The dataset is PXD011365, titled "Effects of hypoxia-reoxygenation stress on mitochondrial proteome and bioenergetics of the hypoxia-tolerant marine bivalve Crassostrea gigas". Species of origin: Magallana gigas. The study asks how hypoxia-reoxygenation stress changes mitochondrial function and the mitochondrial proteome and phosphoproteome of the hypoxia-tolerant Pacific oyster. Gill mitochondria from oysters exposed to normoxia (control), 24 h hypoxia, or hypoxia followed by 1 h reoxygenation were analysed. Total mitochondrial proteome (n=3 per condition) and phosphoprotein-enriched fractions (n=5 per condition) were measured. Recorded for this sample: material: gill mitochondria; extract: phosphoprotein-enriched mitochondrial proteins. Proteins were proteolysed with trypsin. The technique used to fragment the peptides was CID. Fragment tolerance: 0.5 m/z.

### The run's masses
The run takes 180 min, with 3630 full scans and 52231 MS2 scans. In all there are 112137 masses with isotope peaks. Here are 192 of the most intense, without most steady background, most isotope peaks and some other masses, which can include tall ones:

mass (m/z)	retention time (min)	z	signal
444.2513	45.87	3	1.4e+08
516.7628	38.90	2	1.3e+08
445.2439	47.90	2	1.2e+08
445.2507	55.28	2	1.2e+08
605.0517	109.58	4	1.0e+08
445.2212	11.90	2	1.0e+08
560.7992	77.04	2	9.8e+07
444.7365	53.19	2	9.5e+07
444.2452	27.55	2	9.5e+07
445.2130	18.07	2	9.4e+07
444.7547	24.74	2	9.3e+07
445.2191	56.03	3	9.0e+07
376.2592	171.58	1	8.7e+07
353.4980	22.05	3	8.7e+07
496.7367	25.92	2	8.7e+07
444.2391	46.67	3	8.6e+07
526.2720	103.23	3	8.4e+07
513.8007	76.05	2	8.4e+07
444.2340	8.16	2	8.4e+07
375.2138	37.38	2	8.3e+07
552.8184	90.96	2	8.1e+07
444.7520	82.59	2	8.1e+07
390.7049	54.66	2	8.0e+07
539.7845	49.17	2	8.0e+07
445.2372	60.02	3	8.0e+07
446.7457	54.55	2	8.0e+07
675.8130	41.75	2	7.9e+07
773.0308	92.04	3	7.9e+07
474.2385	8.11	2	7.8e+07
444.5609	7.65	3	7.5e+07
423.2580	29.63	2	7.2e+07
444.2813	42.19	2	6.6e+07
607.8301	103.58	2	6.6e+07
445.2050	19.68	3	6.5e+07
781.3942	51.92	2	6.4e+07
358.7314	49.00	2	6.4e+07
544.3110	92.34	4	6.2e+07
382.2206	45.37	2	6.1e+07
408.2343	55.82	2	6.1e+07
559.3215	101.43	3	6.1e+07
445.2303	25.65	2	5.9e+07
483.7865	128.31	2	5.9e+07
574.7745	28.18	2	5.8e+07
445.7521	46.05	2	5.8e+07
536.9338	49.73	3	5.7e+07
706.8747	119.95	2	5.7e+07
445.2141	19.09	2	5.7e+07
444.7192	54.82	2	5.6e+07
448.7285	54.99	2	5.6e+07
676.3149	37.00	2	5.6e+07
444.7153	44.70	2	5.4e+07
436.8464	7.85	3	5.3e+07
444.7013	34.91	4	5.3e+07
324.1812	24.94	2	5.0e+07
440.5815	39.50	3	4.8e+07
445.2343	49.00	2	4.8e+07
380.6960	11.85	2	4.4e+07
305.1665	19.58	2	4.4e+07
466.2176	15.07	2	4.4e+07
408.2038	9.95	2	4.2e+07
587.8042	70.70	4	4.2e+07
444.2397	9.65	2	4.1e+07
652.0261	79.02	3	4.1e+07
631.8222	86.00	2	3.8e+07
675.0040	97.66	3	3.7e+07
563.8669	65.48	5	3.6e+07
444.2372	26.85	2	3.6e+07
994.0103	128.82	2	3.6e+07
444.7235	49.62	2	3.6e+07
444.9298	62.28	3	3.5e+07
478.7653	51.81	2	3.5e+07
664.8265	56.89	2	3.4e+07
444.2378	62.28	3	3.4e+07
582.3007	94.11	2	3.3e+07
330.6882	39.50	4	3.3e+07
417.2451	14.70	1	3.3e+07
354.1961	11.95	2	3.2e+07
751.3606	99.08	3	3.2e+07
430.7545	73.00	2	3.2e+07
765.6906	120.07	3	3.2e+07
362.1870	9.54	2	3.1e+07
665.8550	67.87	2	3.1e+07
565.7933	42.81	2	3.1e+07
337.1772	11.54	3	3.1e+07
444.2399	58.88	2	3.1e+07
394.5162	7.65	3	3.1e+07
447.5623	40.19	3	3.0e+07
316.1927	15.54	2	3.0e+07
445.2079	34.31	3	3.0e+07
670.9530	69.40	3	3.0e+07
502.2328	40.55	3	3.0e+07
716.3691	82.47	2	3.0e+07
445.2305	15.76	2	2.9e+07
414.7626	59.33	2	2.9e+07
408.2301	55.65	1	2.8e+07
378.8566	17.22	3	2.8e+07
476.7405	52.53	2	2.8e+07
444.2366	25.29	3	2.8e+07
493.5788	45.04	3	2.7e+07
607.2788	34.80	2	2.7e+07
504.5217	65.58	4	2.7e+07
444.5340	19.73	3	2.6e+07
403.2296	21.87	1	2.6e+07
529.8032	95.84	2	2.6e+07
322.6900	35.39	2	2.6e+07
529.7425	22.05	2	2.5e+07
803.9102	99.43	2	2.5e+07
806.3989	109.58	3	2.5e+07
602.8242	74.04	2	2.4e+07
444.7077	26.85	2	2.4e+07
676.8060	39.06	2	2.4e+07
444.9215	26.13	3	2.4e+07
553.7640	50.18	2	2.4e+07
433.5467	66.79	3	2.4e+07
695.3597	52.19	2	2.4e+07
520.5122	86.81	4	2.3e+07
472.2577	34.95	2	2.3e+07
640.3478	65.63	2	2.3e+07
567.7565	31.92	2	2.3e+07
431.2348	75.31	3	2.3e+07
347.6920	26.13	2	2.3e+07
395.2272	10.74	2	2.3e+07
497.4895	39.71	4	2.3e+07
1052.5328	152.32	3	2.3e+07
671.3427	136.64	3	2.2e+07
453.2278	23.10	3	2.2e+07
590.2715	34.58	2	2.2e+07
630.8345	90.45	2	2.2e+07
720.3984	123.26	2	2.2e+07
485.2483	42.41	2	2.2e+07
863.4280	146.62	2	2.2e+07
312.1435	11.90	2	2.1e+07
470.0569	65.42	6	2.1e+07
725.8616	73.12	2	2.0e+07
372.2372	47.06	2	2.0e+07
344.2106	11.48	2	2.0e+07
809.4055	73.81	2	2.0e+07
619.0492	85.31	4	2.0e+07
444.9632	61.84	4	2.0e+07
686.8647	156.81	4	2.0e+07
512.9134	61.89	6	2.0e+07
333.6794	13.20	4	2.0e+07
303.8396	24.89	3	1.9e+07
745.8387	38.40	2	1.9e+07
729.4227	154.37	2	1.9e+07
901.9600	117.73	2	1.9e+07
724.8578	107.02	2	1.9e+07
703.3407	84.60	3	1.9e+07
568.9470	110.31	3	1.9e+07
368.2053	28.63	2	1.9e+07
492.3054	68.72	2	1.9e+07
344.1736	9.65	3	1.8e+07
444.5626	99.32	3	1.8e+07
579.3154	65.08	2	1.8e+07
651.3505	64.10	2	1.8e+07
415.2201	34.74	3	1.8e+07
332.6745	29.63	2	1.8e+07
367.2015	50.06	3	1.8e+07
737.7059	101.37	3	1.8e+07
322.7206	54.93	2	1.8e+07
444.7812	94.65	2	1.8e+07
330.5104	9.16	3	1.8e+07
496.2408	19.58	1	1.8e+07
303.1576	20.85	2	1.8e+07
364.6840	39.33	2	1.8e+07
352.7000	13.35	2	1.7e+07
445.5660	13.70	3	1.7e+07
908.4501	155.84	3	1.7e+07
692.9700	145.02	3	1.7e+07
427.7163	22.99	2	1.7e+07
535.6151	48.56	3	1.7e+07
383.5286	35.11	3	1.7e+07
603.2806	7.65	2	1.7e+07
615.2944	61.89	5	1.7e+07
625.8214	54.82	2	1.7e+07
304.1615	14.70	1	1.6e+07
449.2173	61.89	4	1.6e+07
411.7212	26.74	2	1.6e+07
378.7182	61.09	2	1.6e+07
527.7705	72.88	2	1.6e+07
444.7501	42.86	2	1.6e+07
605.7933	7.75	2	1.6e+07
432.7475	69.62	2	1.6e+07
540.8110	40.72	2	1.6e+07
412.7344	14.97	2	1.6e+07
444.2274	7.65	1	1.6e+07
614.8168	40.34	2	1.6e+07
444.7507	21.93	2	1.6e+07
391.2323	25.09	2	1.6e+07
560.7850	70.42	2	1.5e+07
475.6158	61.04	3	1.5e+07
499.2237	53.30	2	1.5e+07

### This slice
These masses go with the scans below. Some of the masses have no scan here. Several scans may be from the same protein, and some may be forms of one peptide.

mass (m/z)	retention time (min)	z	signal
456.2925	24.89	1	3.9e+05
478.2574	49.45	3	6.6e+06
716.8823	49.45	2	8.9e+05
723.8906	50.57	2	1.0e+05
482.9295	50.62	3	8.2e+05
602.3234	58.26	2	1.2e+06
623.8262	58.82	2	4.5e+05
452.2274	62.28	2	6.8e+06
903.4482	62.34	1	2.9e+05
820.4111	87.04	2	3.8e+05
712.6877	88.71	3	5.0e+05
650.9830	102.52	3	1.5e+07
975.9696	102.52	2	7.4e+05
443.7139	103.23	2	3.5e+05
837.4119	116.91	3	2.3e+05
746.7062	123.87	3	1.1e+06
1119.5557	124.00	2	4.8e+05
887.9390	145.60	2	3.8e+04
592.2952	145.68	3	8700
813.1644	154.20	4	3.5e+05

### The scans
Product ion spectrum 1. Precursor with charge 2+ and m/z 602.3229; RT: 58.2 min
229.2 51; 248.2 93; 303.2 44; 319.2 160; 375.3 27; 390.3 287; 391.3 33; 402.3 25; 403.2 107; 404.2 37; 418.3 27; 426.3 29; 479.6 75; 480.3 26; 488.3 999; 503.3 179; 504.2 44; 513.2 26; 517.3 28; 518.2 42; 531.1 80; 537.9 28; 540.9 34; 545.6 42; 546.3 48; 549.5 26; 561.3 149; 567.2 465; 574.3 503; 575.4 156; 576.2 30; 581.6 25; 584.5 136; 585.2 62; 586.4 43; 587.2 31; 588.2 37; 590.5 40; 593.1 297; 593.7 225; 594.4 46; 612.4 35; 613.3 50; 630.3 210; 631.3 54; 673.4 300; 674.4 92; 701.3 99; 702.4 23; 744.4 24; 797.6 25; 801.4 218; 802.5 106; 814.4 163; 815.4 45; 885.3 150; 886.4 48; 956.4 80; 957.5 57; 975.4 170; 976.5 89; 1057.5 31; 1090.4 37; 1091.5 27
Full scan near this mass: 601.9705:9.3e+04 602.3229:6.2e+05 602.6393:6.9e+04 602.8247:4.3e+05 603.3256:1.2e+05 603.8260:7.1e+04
Fragment annotation:
229.2,b2
248.2,y2
319.2,y3
375.3,a3
390.3,y4
391.3,y4+i
403.2,b3
404.2,b3+i
488.3,y9^2
503.3,y5
504.2,y5+i
513.2,b4-H2O
531.1,b4
574.3,y6
575.4,y6+i
593.1,precursor-H2O^2
613.3,b5-NH3
630.3,b5
631.3,b5+i
673.4,y7
674.4,y7+i
701.3,b6
702.4,b6+i
801.4,y8
802.5,y8+i
814.4,b7
815.4,b7+i
885.3,b8
886.4,b8+i
956.4,b9
975.4,y9
976.5,y9+i
1057.5,b10
1090.4,y10
1091.5,y10+i
Peptide: LDC[+71.0371]QVALAATK
Assignment confidence: highly likely, 90%

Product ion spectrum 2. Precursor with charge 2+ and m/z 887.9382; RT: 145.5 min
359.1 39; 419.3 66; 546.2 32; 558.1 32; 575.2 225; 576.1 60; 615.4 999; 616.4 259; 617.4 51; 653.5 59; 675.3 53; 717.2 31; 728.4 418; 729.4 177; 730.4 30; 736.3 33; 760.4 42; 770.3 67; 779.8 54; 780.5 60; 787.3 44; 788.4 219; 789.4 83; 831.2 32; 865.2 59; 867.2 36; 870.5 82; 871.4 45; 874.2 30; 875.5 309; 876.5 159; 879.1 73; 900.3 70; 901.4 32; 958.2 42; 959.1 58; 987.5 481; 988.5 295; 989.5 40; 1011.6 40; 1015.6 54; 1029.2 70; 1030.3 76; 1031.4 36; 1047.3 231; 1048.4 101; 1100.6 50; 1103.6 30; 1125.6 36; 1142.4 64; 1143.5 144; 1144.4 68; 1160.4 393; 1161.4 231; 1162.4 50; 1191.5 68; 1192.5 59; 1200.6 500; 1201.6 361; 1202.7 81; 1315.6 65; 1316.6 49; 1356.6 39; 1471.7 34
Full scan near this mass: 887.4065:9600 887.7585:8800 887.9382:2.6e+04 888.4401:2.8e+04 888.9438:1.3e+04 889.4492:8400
Fragment annotation:
419.3,y3
558.1,b5-NH3
575.2,b5
576.1,b5+i
615.4,y5
616.4,y5+i
728.4,y6
729.4,y6+i
770.3,b7-NH3
779.8,y13^2
787.3,b7
875.5,y7
876.5,y7+i
900.3,b8
901.4,b8+i
988.5,y8
989.5,y8+i
1030.3,b9-NH3
1031.4,b9-NH3+i
1047.3,b9
1048.4,b9+i
1103.6,y9
1142.4,b10-H2O
1143.5,b10-NH3
1144.4,b10-NH3+i
1160.4,b10
1161.4,b10+i
1200.6,y10
1201.6,y10+i
1315.6,y11
1316.6,y11+i
1356.6,b12
Peptide: SEENDPDLFLPVMLR
Assignment confidence: almost certain, 99%

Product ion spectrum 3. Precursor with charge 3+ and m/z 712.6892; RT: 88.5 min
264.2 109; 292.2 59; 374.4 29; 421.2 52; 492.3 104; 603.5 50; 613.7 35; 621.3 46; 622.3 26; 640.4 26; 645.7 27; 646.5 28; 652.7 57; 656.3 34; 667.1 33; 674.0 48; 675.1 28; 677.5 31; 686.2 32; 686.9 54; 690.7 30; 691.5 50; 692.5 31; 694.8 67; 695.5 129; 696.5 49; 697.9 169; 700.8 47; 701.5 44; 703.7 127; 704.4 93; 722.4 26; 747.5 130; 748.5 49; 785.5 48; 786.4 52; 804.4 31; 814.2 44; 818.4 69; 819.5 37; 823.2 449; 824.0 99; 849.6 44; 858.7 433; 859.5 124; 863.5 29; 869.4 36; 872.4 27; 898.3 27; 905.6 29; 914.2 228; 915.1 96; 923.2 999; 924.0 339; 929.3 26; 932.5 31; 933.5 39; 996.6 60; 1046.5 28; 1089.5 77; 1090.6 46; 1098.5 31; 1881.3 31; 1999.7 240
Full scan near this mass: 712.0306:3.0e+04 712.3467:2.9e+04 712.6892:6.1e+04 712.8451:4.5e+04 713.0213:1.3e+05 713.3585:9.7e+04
Fragment annotation:
264.2,a2
292.2,b2
374.4,y6^2
421.2,b3
492.3,b4
603.5,b10^2
652.7,y11^2
695.5,b12^2
747.5,y6
748.5,y6+i
818.4,y7
819.5,y7+i
823.2,y14^2
849.6,y15-H2O^2
858.7,y15^2
914.2,y16-H2O^2
923.2,y16^2
996.6,y17^2
1046.5,y9
Peptide: [+57.0215]-SFEAPEDEKDIAPFDLKK
Assignment confidence: more likely than not, 80%

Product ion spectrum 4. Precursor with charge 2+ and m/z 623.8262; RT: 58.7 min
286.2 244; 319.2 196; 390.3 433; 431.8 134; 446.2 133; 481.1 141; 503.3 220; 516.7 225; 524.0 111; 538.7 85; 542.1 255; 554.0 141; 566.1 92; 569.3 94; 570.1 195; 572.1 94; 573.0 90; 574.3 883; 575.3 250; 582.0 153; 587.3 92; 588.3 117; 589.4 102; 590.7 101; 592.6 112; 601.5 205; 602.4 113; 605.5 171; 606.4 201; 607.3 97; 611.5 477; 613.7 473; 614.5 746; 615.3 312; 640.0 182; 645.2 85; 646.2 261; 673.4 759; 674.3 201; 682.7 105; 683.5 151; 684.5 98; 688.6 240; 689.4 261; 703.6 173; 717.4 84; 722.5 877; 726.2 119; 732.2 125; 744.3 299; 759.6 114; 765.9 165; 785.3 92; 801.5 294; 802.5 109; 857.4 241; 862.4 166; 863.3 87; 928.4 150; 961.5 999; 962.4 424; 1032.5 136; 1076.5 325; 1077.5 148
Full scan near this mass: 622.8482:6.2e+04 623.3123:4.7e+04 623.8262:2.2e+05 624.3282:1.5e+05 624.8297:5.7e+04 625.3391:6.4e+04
Against scan 1, this peptide measures about 43.01 Da heavier. Shared peaks include that scan's y3, y4, y5, y6, y7 and y8. Shifted by that mass: scan 1's b3 to 446.2, b6 to 744.3, b7 to 857.4, b8 to 928.4.
Fragment annotation:
286.2,b2
319.2,y3
390.3,y4
446.2,b3
503.3,y5
574.3,y6
575.3,y6+i
614.5,precursor-H2O^2
673.4,y7
674.3,y7+i
726.2,b6-H2O
744.3,b6
801.5,y8
802.5,y8+i
857.4,b7
928.4,b8
961.5,y9
962.4,y9+i
1076.5,y10
1077.5,y10+i
Peptide: [+57.0215]-LDC[+57.0215]QVALAATK
Assignment confidence: more likely than not, 80%

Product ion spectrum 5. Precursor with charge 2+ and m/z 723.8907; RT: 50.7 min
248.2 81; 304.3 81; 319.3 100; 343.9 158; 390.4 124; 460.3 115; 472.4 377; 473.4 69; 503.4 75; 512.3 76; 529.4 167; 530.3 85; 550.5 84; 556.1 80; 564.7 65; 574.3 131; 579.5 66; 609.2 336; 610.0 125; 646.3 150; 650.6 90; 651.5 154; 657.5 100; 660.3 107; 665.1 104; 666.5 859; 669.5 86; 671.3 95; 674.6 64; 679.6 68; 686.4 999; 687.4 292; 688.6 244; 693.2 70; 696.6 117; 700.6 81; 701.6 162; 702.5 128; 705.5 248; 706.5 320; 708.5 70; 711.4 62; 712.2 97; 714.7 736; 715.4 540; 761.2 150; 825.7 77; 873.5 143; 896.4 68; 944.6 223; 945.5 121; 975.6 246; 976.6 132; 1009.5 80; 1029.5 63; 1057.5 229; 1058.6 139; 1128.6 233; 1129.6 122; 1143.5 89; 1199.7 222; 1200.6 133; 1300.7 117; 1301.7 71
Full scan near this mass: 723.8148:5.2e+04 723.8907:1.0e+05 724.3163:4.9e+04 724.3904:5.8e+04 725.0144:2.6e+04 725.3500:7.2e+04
Relative to scan 1, the neutral mass is about 243.14 Da heavier. The peaks in common include scan 1's y2, y3, y4, y5, y6 and y9. Shifted by that mass: scan 1's b2 to 472.4 (b4 here), b3 to 646.3 (b5 here), b5 to 873.5 (b7 here), b6 to 944.6 (b8 here), b7 to 1057.5 (b9 here).
Fragment annotation:
248.2,y2
319.3,y3
390.4,y4
472.4,b4
473.4,b4+i
503.4,y5
529.4,b9^2
574.3,y6
646.3,b5
714.7,precursor-H2O^2
873.5,b7
944.6,b8
945.5,b8+i
975.6,y9
976.6,y9+i
1029.5,a9
1057.5,b9
1058.6,b9+i
1128.6,b10
1129.6,b10+i
1199.7,b11
1200.6,b11+i
1300.7,b12
1301.7,b12+i
Peptide: SRLDC[+71.0371]QVALAATK
Assignment confidence: highly likely, 90%

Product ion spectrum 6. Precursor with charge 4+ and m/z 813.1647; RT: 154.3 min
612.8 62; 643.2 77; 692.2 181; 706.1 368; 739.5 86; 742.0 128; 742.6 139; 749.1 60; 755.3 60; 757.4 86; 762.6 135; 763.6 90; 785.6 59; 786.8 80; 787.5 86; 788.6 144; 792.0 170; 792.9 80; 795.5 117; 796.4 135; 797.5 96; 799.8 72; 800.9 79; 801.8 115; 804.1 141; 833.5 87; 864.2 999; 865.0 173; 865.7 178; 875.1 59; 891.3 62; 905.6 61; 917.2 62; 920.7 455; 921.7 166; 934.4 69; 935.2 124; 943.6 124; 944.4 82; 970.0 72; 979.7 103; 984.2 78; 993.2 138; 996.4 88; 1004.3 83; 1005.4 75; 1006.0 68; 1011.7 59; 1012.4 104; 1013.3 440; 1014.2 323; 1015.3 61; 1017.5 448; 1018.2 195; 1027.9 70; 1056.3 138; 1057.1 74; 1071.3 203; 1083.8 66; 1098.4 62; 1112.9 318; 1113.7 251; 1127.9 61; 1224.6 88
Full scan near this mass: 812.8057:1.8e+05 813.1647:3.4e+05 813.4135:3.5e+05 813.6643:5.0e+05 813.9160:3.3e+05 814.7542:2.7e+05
Fragment annotation:
612.8,b10^2
706.1,b11^2
762.6,b12^2
864.2,y15^2
920.7,y16^2
943.6,y8
979.7,y24^3
996.4,b8
1013.3,y17^2
1017.5,y25^3
1071.3,y18^2
1127.9,y19^2
1224.6,b10
Peptide: AELEKDYM[+15.9949]IDWITNQVVQNITPDLEKK
Assignment confidence: highly likely, 90%

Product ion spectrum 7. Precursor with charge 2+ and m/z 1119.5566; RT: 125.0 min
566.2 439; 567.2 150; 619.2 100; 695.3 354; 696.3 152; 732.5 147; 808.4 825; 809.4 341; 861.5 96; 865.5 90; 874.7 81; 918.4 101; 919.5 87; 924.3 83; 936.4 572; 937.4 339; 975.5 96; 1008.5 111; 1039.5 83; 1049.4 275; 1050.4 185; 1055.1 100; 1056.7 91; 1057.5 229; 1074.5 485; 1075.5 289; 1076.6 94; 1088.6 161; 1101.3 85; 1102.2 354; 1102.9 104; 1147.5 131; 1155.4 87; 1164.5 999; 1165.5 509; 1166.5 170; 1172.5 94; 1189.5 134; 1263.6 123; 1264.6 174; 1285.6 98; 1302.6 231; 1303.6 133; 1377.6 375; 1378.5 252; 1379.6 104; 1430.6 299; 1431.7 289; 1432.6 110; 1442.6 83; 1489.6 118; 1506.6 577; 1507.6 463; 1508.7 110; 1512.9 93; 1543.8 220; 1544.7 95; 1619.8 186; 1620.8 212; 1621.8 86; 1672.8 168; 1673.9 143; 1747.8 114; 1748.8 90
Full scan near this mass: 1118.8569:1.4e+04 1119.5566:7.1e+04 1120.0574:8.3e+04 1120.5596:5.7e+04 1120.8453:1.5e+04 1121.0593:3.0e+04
Fragment annotation:
566.2,y4
567.2,y4+i
619.2,b5
695.3,y5
696.3,y5+i
808.4,y6
809.4,y6+i
861.5,b7
918.4,y7-H2O
936.4,y7
937.4,y7+i
975.5,b8
1049.4,y8
1050.4,y8+i
1057.5,b9-NH3
1074.5,b9
1075.5,b9+i
1147.5,y9-NH3
1164.5,y9
1165.5,y9+i
1172.5,b10-NH3
1189.5,b10
1263.6,y10
1285.6,b11-NH3
1302.6,b11
1303.6,b11+i
1377.6,y11
1378.5,y11+i
1430.6,b12
1431.7,b12+i
1489.6,y12-NH3
1506.6,y12
1507.6,y12+i
1543.8,b13
1544.7,b13+i
1619.8,y13
1620.8,y13+i
1672.8,b14
1673.9,b14+i
1747.8,y14
1748.8,y14+i
Peptide: LYDVQIENVDLQLENNYR
Assignment confidence: almost certain, 99%

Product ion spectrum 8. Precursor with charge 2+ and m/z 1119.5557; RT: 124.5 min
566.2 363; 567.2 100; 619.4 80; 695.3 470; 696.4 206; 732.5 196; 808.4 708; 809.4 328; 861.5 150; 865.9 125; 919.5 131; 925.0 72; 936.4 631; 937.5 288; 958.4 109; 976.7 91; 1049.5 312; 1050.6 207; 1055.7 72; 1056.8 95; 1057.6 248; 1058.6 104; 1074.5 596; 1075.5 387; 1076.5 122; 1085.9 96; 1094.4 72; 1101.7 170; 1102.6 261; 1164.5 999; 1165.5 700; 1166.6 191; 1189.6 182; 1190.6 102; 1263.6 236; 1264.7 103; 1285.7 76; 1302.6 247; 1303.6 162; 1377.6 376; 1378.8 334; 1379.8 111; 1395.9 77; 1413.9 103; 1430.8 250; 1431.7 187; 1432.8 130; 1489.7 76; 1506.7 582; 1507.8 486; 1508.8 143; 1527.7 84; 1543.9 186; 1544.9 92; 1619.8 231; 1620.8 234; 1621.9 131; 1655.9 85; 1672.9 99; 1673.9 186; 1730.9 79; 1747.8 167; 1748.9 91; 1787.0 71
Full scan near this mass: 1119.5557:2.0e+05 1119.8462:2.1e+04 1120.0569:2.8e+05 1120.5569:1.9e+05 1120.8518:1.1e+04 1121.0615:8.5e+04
The same precursor as scan 7. The peaks in common include scan 7's y7, y8, y9, y10, y11, y12, y13 and y14.
Fragment annotation:
566.2,y4
567.2,y4+i
619.4,b5
695.3,y5
696.4,y5+i
732.5,b6
808.4,y6
809.4,y6+i
861.5,b7
919.5,y7-NH3
936.4,y7
937.5,y7+i
958.4,b8-NH3
1049.5,y8
1050.6,y8+i
1057.6,b9-NH3
1058.6,b9-NH3+i
1074.5,b9
1075.5,b9+i
1164.5,y9
1165.5,y9+i
1189.6,b10
1190.6,b10+i
1263.6,y10
1264.7,y10+i
1285.7,b11-NH3
1302.6,b11
1303.6,b11+i
1377.6,y11
1378.8,y11+i
1430.8,b12
1431.7,b12+i
1489.7,y12-NH3
1506.7,y12
1507.8,y12+i
1543.9,b13
1544.9,b13+i
1619.8,y13
1620.8,y13+i
1655.9,b14-NH3
1672.9,b14
1730.9,y14-NH3
1747.8,y14
1748.9,y14+i
1787.0,b15
Peptide: LYDVQIENVDLQLENNYR
Assignment confidence: almost certain, 99%

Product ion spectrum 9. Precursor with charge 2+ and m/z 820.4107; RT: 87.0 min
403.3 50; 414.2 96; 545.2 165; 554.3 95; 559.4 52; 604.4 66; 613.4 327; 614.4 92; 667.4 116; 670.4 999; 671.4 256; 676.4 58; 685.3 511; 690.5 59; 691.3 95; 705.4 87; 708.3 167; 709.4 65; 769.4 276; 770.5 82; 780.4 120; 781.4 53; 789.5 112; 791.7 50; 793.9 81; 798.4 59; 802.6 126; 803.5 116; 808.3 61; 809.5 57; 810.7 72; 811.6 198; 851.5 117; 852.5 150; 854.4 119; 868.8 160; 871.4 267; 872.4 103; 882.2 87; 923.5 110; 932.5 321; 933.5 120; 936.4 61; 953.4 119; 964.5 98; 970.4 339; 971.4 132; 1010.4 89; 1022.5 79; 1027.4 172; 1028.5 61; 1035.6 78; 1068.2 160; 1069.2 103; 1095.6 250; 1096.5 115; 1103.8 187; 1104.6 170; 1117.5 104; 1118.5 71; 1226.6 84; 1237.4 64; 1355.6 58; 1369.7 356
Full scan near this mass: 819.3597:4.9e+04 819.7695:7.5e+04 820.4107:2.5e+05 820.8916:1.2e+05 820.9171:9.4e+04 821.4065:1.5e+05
Fragment annotation:
403.3,y3
414.2,b3
545.2,b4
613.4,y5
614.4,y5+i
670.4,y6
671.4,y6+i
691.3,b5-NH3
708.3,b5
709.4,b5+i
769.4,y7
770.5,y7+i
811.6,precursor-H2O^2
854.4,b6-NH3
871.4,b6
872.4,b6+i
932.5,y8
933.5,y8+i
953.4,b7-NH3
970.4,b7
971.4,b7+i
1010.4,b8-NH3
1027.4,b8
1028.5,b8+i
1095.6,y9
1096.5,y9+i
1226.6,y10
1237.4,b10
1355.6,y11
Peptide: [+57.0215]-LNEMYYVGPIQQK
Assignment confidence: more likely than not, 70%

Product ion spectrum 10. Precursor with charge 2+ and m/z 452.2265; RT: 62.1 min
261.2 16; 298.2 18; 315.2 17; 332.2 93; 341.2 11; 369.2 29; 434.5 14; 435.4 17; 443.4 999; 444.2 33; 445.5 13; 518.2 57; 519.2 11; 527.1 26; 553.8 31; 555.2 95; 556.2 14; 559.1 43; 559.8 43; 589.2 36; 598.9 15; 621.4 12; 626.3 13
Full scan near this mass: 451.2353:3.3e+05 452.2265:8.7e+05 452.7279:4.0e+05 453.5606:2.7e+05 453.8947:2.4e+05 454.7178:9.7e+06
Fragment annotation:
332.2,y3
369.2,b3-NH3
443.4,precursor-H2O^2
518.2,y4
519.2,y4+i
555.2,b4-NH3
556.2,b4-NH3+i
589.2,y5
Peptide: QWAWANK
Assignment confidence: almost certain, 98%

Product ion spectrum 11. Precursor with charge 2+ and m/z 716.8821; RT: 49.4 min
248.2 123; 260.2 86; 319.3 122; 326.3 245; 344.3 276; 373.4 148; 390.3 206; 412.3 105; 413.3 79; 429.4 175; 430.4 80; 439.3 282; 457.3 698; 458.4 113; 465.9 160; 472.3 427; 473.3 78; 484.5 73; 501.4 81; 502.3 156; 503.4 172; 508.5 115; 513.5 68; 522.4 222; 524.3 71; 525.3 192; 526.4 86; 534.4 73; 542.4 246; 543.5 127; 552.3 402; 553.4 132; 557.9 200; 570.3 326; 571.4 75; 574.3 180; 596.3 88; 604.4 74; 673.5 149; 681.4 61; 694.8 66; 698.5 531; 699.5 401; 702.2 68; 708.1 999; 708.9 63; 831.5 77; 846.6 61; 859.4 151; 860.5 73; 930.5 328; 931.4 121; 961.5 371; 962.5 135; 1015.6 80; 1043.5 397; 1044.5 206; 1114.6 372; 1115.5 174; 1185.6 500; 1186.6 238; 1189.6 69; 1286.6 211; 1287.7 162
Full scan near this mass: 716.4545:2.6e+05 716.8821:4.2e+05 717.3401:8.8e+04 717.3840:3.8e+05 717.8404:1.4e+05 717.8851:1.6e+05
Against scan 5, the neutral mass is about 14.02 Da lighter. Recurring here: scan 5's b4, y2, y3, y4, y5 and y6. Shifted by that mass, divided by the ion's charge: scan 5's b7 to 859.4, b8 to 930.5, b9 to 1043.5, b9^2 to 522.4, b10 to 1114.6.
Fragment annotation:
248.2,y2
319.3,y3
390.3,y4
465.9,b8^2
472.3,b4
473.3,b4+i
503.4,y5
522.4,b9^2
557.9,b10^2
574.3,y6
604.4,a5
673.5,y7 or y12^2
708.1,precursor-H2O^2
831.5,a7
859.4,b7
860.5,b7+i
930.5,b8
931.4,b8+i
961.5,y9
962.5,y9+i
1015.6,a9
1043.5,b9
1044.5,b9+i
1114.6,b10
1115.5,b10+i
1185.6,b11
1186.6,b11+i
1189.6,y11
1286.6,b12
1287.7,b12+i
Peptide: SRLDC[+57.0215]QVALAATK
Assignment confidence: almost certain, 99%

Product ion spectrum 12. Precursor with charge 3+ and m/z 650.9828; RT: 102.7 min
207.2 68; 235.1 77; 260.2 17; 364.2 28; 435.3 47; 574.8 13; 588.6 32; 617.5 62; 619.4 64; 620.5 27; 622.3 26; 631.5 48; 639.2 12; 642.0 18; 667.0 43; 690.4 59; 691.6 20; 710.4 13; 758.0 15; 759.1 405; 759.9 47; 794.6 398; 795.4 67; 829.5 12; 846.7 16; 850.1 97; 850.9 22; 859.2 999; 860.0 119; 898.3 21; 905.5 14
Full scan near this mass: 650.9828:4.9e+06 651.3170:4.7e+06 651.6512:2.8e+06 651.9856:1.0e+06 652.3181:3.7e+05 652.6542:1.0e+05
Fragment annotation:
207.2,a2
235.1,b2
260.2,y2
364.2,b3
435.3,b4
588.6,y10^2
619.4,y5
620.5,y5+i
631.5,b11^2
667.0,b12^2
690.4,y6
691.6,y6+i
759.1,y13^2
794.6,y14^2
850.1,y15-H2O^2
859.2,y15^2
Peptide: SFEAPEDEKDIAPFDLK
Assignment confidence: almost certain, 99%

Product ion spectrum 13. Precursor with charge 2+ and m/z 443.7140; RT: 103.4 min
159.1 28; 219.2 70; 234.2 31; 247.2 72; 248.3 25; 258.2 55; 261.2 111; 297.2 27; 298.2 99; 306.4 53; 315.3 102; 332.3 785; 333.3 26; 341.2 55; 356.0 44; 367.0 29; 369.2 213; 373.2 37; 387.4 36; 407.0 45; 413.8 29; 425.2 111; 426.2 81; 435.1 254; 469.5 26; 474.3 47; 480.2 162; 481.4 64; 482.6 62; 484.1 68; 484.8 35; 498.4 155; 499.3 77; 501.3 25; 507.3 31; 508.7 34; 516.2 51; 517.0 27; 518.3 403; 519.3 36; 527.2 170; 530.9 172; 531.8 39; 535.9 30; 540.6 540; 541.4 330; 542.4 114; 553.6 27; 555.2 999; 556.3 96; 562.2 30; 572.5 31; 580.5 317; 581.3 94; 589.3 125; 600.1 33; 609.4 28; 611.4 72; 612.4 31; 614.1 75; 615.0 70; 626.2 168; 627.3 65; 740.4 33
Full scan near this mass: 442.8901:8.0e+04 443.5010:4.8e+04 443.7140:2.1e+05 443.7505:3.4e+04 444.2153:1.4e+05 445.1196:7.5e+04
Compared with scan 10, the neutral mass is about 17.02 Da lighter. Shared peaks include scan 10's y3, y4 and y5.
Fragment annotation:
159.1,Imm-W
261.2,y2
298.2,b2
315.3,y3-NH3
332.3,y3
341.2,a3
369.2,b3
501.3,y4-NH3
518.3,y4
519.3,y4+i
555.2,b4
556.3,b4+i
589.3,y5
626.2,b5
627.3,b5+i
740.4,b6
Peptide: [-17.0265]-QWAWANK
Assignment confidence: almost certain, 98%

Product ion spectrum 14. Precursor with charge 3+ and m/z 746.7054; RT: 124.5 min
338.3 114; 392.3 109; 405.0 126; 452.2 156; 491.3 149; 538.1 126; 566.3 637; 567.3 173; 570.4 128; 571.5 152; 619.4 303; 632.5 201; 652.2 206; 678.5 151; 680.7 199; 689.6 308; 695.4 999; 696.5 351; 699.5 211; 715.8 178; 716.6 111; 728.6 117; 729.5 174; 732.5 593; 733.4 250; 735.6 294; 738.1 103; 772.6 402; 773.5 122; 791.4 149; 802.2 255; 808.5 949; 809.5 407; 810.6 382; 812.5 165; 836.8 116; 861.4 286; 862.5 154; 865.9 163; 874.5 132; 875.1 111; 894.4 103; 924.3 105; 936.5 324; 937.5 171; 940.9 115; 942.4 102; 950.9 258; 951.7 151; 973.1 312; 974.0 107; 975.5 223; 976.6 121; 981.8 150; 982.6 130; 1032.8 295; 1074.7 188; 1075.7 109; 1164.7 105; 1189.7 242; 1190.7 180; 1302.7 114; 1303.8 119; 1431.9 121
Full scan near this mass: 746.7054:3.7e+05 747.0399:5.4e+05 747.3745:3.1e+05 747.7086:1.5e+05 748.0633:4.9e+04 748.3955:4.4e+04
Same neutral mass as scan 8, at another charge and at about the same time. Recurring here: that scan's b9, b10, b11, y4, y5, y6, y7 and y9.
Fragment annotation:
338.3,y2
392.3,b3
405.0,y6^2
452.2,y3
491.3,b4
538.1,b9^2
566.3,y4
567.3,y4+i
619.4,b5
632.5,y10^2
689.6,y11^2
695.4,y5
696.5,y5+i
715.8,b12^2
732.5,b6
733.4,b6+i
772.6,b13^2
791.4,y6-NH3
808.5,y6
809.5,y6+i
861.4,b7
862.5,b7+i
874.5,y14^2
924.3,y15^2
936.5,y7
937.5,y7+i
975.5,b8
976.6,b8+i
981.8,y16^2
1032.8,b17^2
1074.7,b9
1075.7,b9+i
1164.7,y9
1189.7,b10
1190.7,b10+i
1302.7,b11
Peptide: LYDVQIENVDLQLENNYR
Assignment confidence: almost certain, 99%

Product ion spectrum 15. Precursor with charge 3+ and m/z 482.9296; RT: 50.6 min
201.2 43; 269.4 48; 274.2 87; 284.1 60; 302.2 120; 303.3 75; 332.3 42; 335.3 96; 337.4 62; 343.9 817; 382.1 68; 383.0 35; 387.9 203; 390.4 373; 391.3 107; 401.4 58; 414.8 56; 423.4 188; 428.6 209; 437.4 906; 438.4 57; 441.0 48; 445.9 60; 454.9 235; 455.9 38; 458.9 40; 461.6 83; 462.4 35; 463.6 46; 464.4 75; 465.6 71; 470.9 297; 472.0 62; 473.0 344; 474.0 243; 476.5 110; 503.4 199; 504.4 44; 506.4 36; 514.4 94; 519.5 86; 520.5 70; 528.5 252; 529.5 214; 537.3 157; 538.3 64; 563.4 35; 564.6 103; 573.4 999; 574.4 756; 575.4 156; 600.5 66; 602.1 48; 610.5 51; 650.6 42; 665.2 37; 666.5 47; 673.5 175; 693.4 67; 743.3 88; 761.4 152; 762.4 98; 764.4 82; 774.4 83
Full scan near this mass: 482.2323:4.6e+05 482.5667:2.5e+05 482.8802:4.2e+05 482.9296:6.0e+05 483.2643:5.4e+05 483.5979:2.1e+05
Fragment annotation: none made
Peptide: not identified

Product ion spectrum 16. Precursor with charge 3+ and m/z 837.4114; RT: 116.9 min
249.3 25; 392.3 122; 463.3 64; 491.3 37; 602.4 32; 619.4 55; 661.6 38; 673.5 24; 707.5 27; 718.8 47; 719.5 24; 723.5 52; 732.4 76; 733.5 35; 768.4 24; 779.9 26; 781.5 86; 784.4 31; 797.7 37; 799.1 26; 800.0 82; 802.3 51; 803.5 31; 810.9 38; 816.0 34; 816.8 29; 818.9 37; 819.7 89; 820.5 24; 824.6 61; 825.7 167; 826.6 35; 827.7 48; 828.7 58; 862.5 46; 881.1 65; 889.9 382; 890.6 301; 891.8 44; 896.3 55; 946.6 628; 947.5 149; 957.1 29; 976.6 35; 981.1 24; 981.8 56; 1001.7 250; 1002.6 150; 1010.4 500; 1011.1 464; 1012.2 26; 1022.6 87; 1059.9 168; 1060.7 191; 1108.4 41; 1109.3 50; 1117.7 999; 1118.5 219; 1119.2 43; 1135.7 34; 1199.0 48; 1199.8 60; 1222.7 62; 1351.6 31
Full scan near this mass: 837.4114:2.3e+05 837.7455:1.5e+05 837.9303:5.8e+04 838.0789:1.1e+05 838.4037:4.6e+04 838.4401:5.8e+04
Fragment annotation:
249.3,a2
392.3,b3
491.3,b4
619.4,b5
661.6,y10^2
718.8,y11^2
723.5,y5
732.4,b6
733.5,b6+i
768.4,y12^2
800.0,y19^3
825.7,y13^2
889.9,y14^2
946.6,y15^2
1001.7,y16-H2O^2
1010.4,y16^2
1059.9,y17^2
1117.7,y18^2
Peptide: LYDVQIENVDLQLEN[+0.9840]NYRDR
Assignment confidence: about even, 50%
Close rivals: LYDVQIENVDLQLENN[+0.9840]YRDR, less likely, 25%; LYDVQIENVDLQ[+0.9840]LENNYRDR, less likely, 15%

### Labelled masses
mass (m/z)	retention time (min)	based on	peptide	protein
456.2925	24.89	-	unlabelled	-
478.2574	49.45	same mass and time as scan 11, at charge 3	SRLDC[+57.0215]QVALAATK	ATP synthase subunit b (A0A8W8J0D1)
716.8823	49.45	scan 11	SRLDC[+57.0215]QVALAATK	ATP synthase subunit b (A0A8W8J0D1)
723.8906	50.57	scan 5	SRLDC[+71.0371]QVALAATK	ATP synthase subunit b (A0A8W8J0D1)
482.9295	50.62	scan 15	unlabelled	-
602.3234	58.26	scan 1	LDC[+71.0371]QVALAATK	ATP synthase subunit b (A0A8W8J0D1)
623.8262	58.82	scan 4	[+57.0215]-LDC[+57.0215]QVALAATK (uncertain)	ATP synthase subunit b (A0A8W8J0D1), if the peptide is right
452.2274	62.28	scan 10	QWAWANK	ATP synthase subunit b (A0A8W8J0D1)
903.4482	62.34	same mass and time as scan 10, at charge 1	QWAWANK	ATP synthase subunit b (A0A8W8J0D1)
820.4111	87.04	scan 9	[+57.0215]-LNEMYYVGPIQQK (uncertain)	ATP synthase subunit b (A0A8W8J0D1), if the peptide is right
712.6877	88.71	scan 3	[+57.0215]-SFEAPEDEKDIAPFDLKK (uncertain)	ATP synthase subunit b (A0A8W8J0D1), if the peptide is right
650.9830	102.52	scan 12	SFEAPEDEKDIAPFDLK	ATP synthase subunit b (A0A8W8J0D1)
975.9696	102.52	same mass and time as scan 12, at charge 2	SFEAPEDEKDIAPFDLK	ATP synthase subunit b (A0A8W8J0D1)
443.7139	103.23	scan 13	[-17.0265]-QWAWANK	ATP synthase subunit b (A0A8W8J0D1)
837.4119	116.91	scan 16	LYDVQIENVDLQLEN[+0.9840]NYRDR (site uncertain)	ATP synthase subunit b (A0A8W8J0D1)
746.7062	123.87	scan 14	LYDVQIENVDLQLENNYR	ATP synthase subunit b (A0A8W8J0D1)
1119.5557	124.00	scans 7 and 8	LYDVQIENVDLQLENNYR	ATP synthase subunit b (A0A8W8J0D1)
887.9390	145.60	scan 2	SEENDPDLFLPVMLR	Uncharacterized protein (K1QJH7)
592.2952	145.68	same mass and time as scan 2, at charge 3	SEENDPDLFLPVMLR	Uncharacterized protein (K1QJH7)
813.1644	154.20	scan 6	AELEKDYM[+15.9949]IDWITNQVVQNITPDLEKK	ATP synthase subunit b (A0A8W8J0D1)

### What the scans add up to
- Scans 1, 5, 6, 7, 8, 10, 11, 12, 13, 14 and 16: 7 peptides of ATP synthase subunit b (A0A8W8J0D1, Magallana gigas). These scans cover residues 138-154, 156-162, 302-321 and 331-370 of its 388 residues. Scans 3, 4 and 9 may belong here too.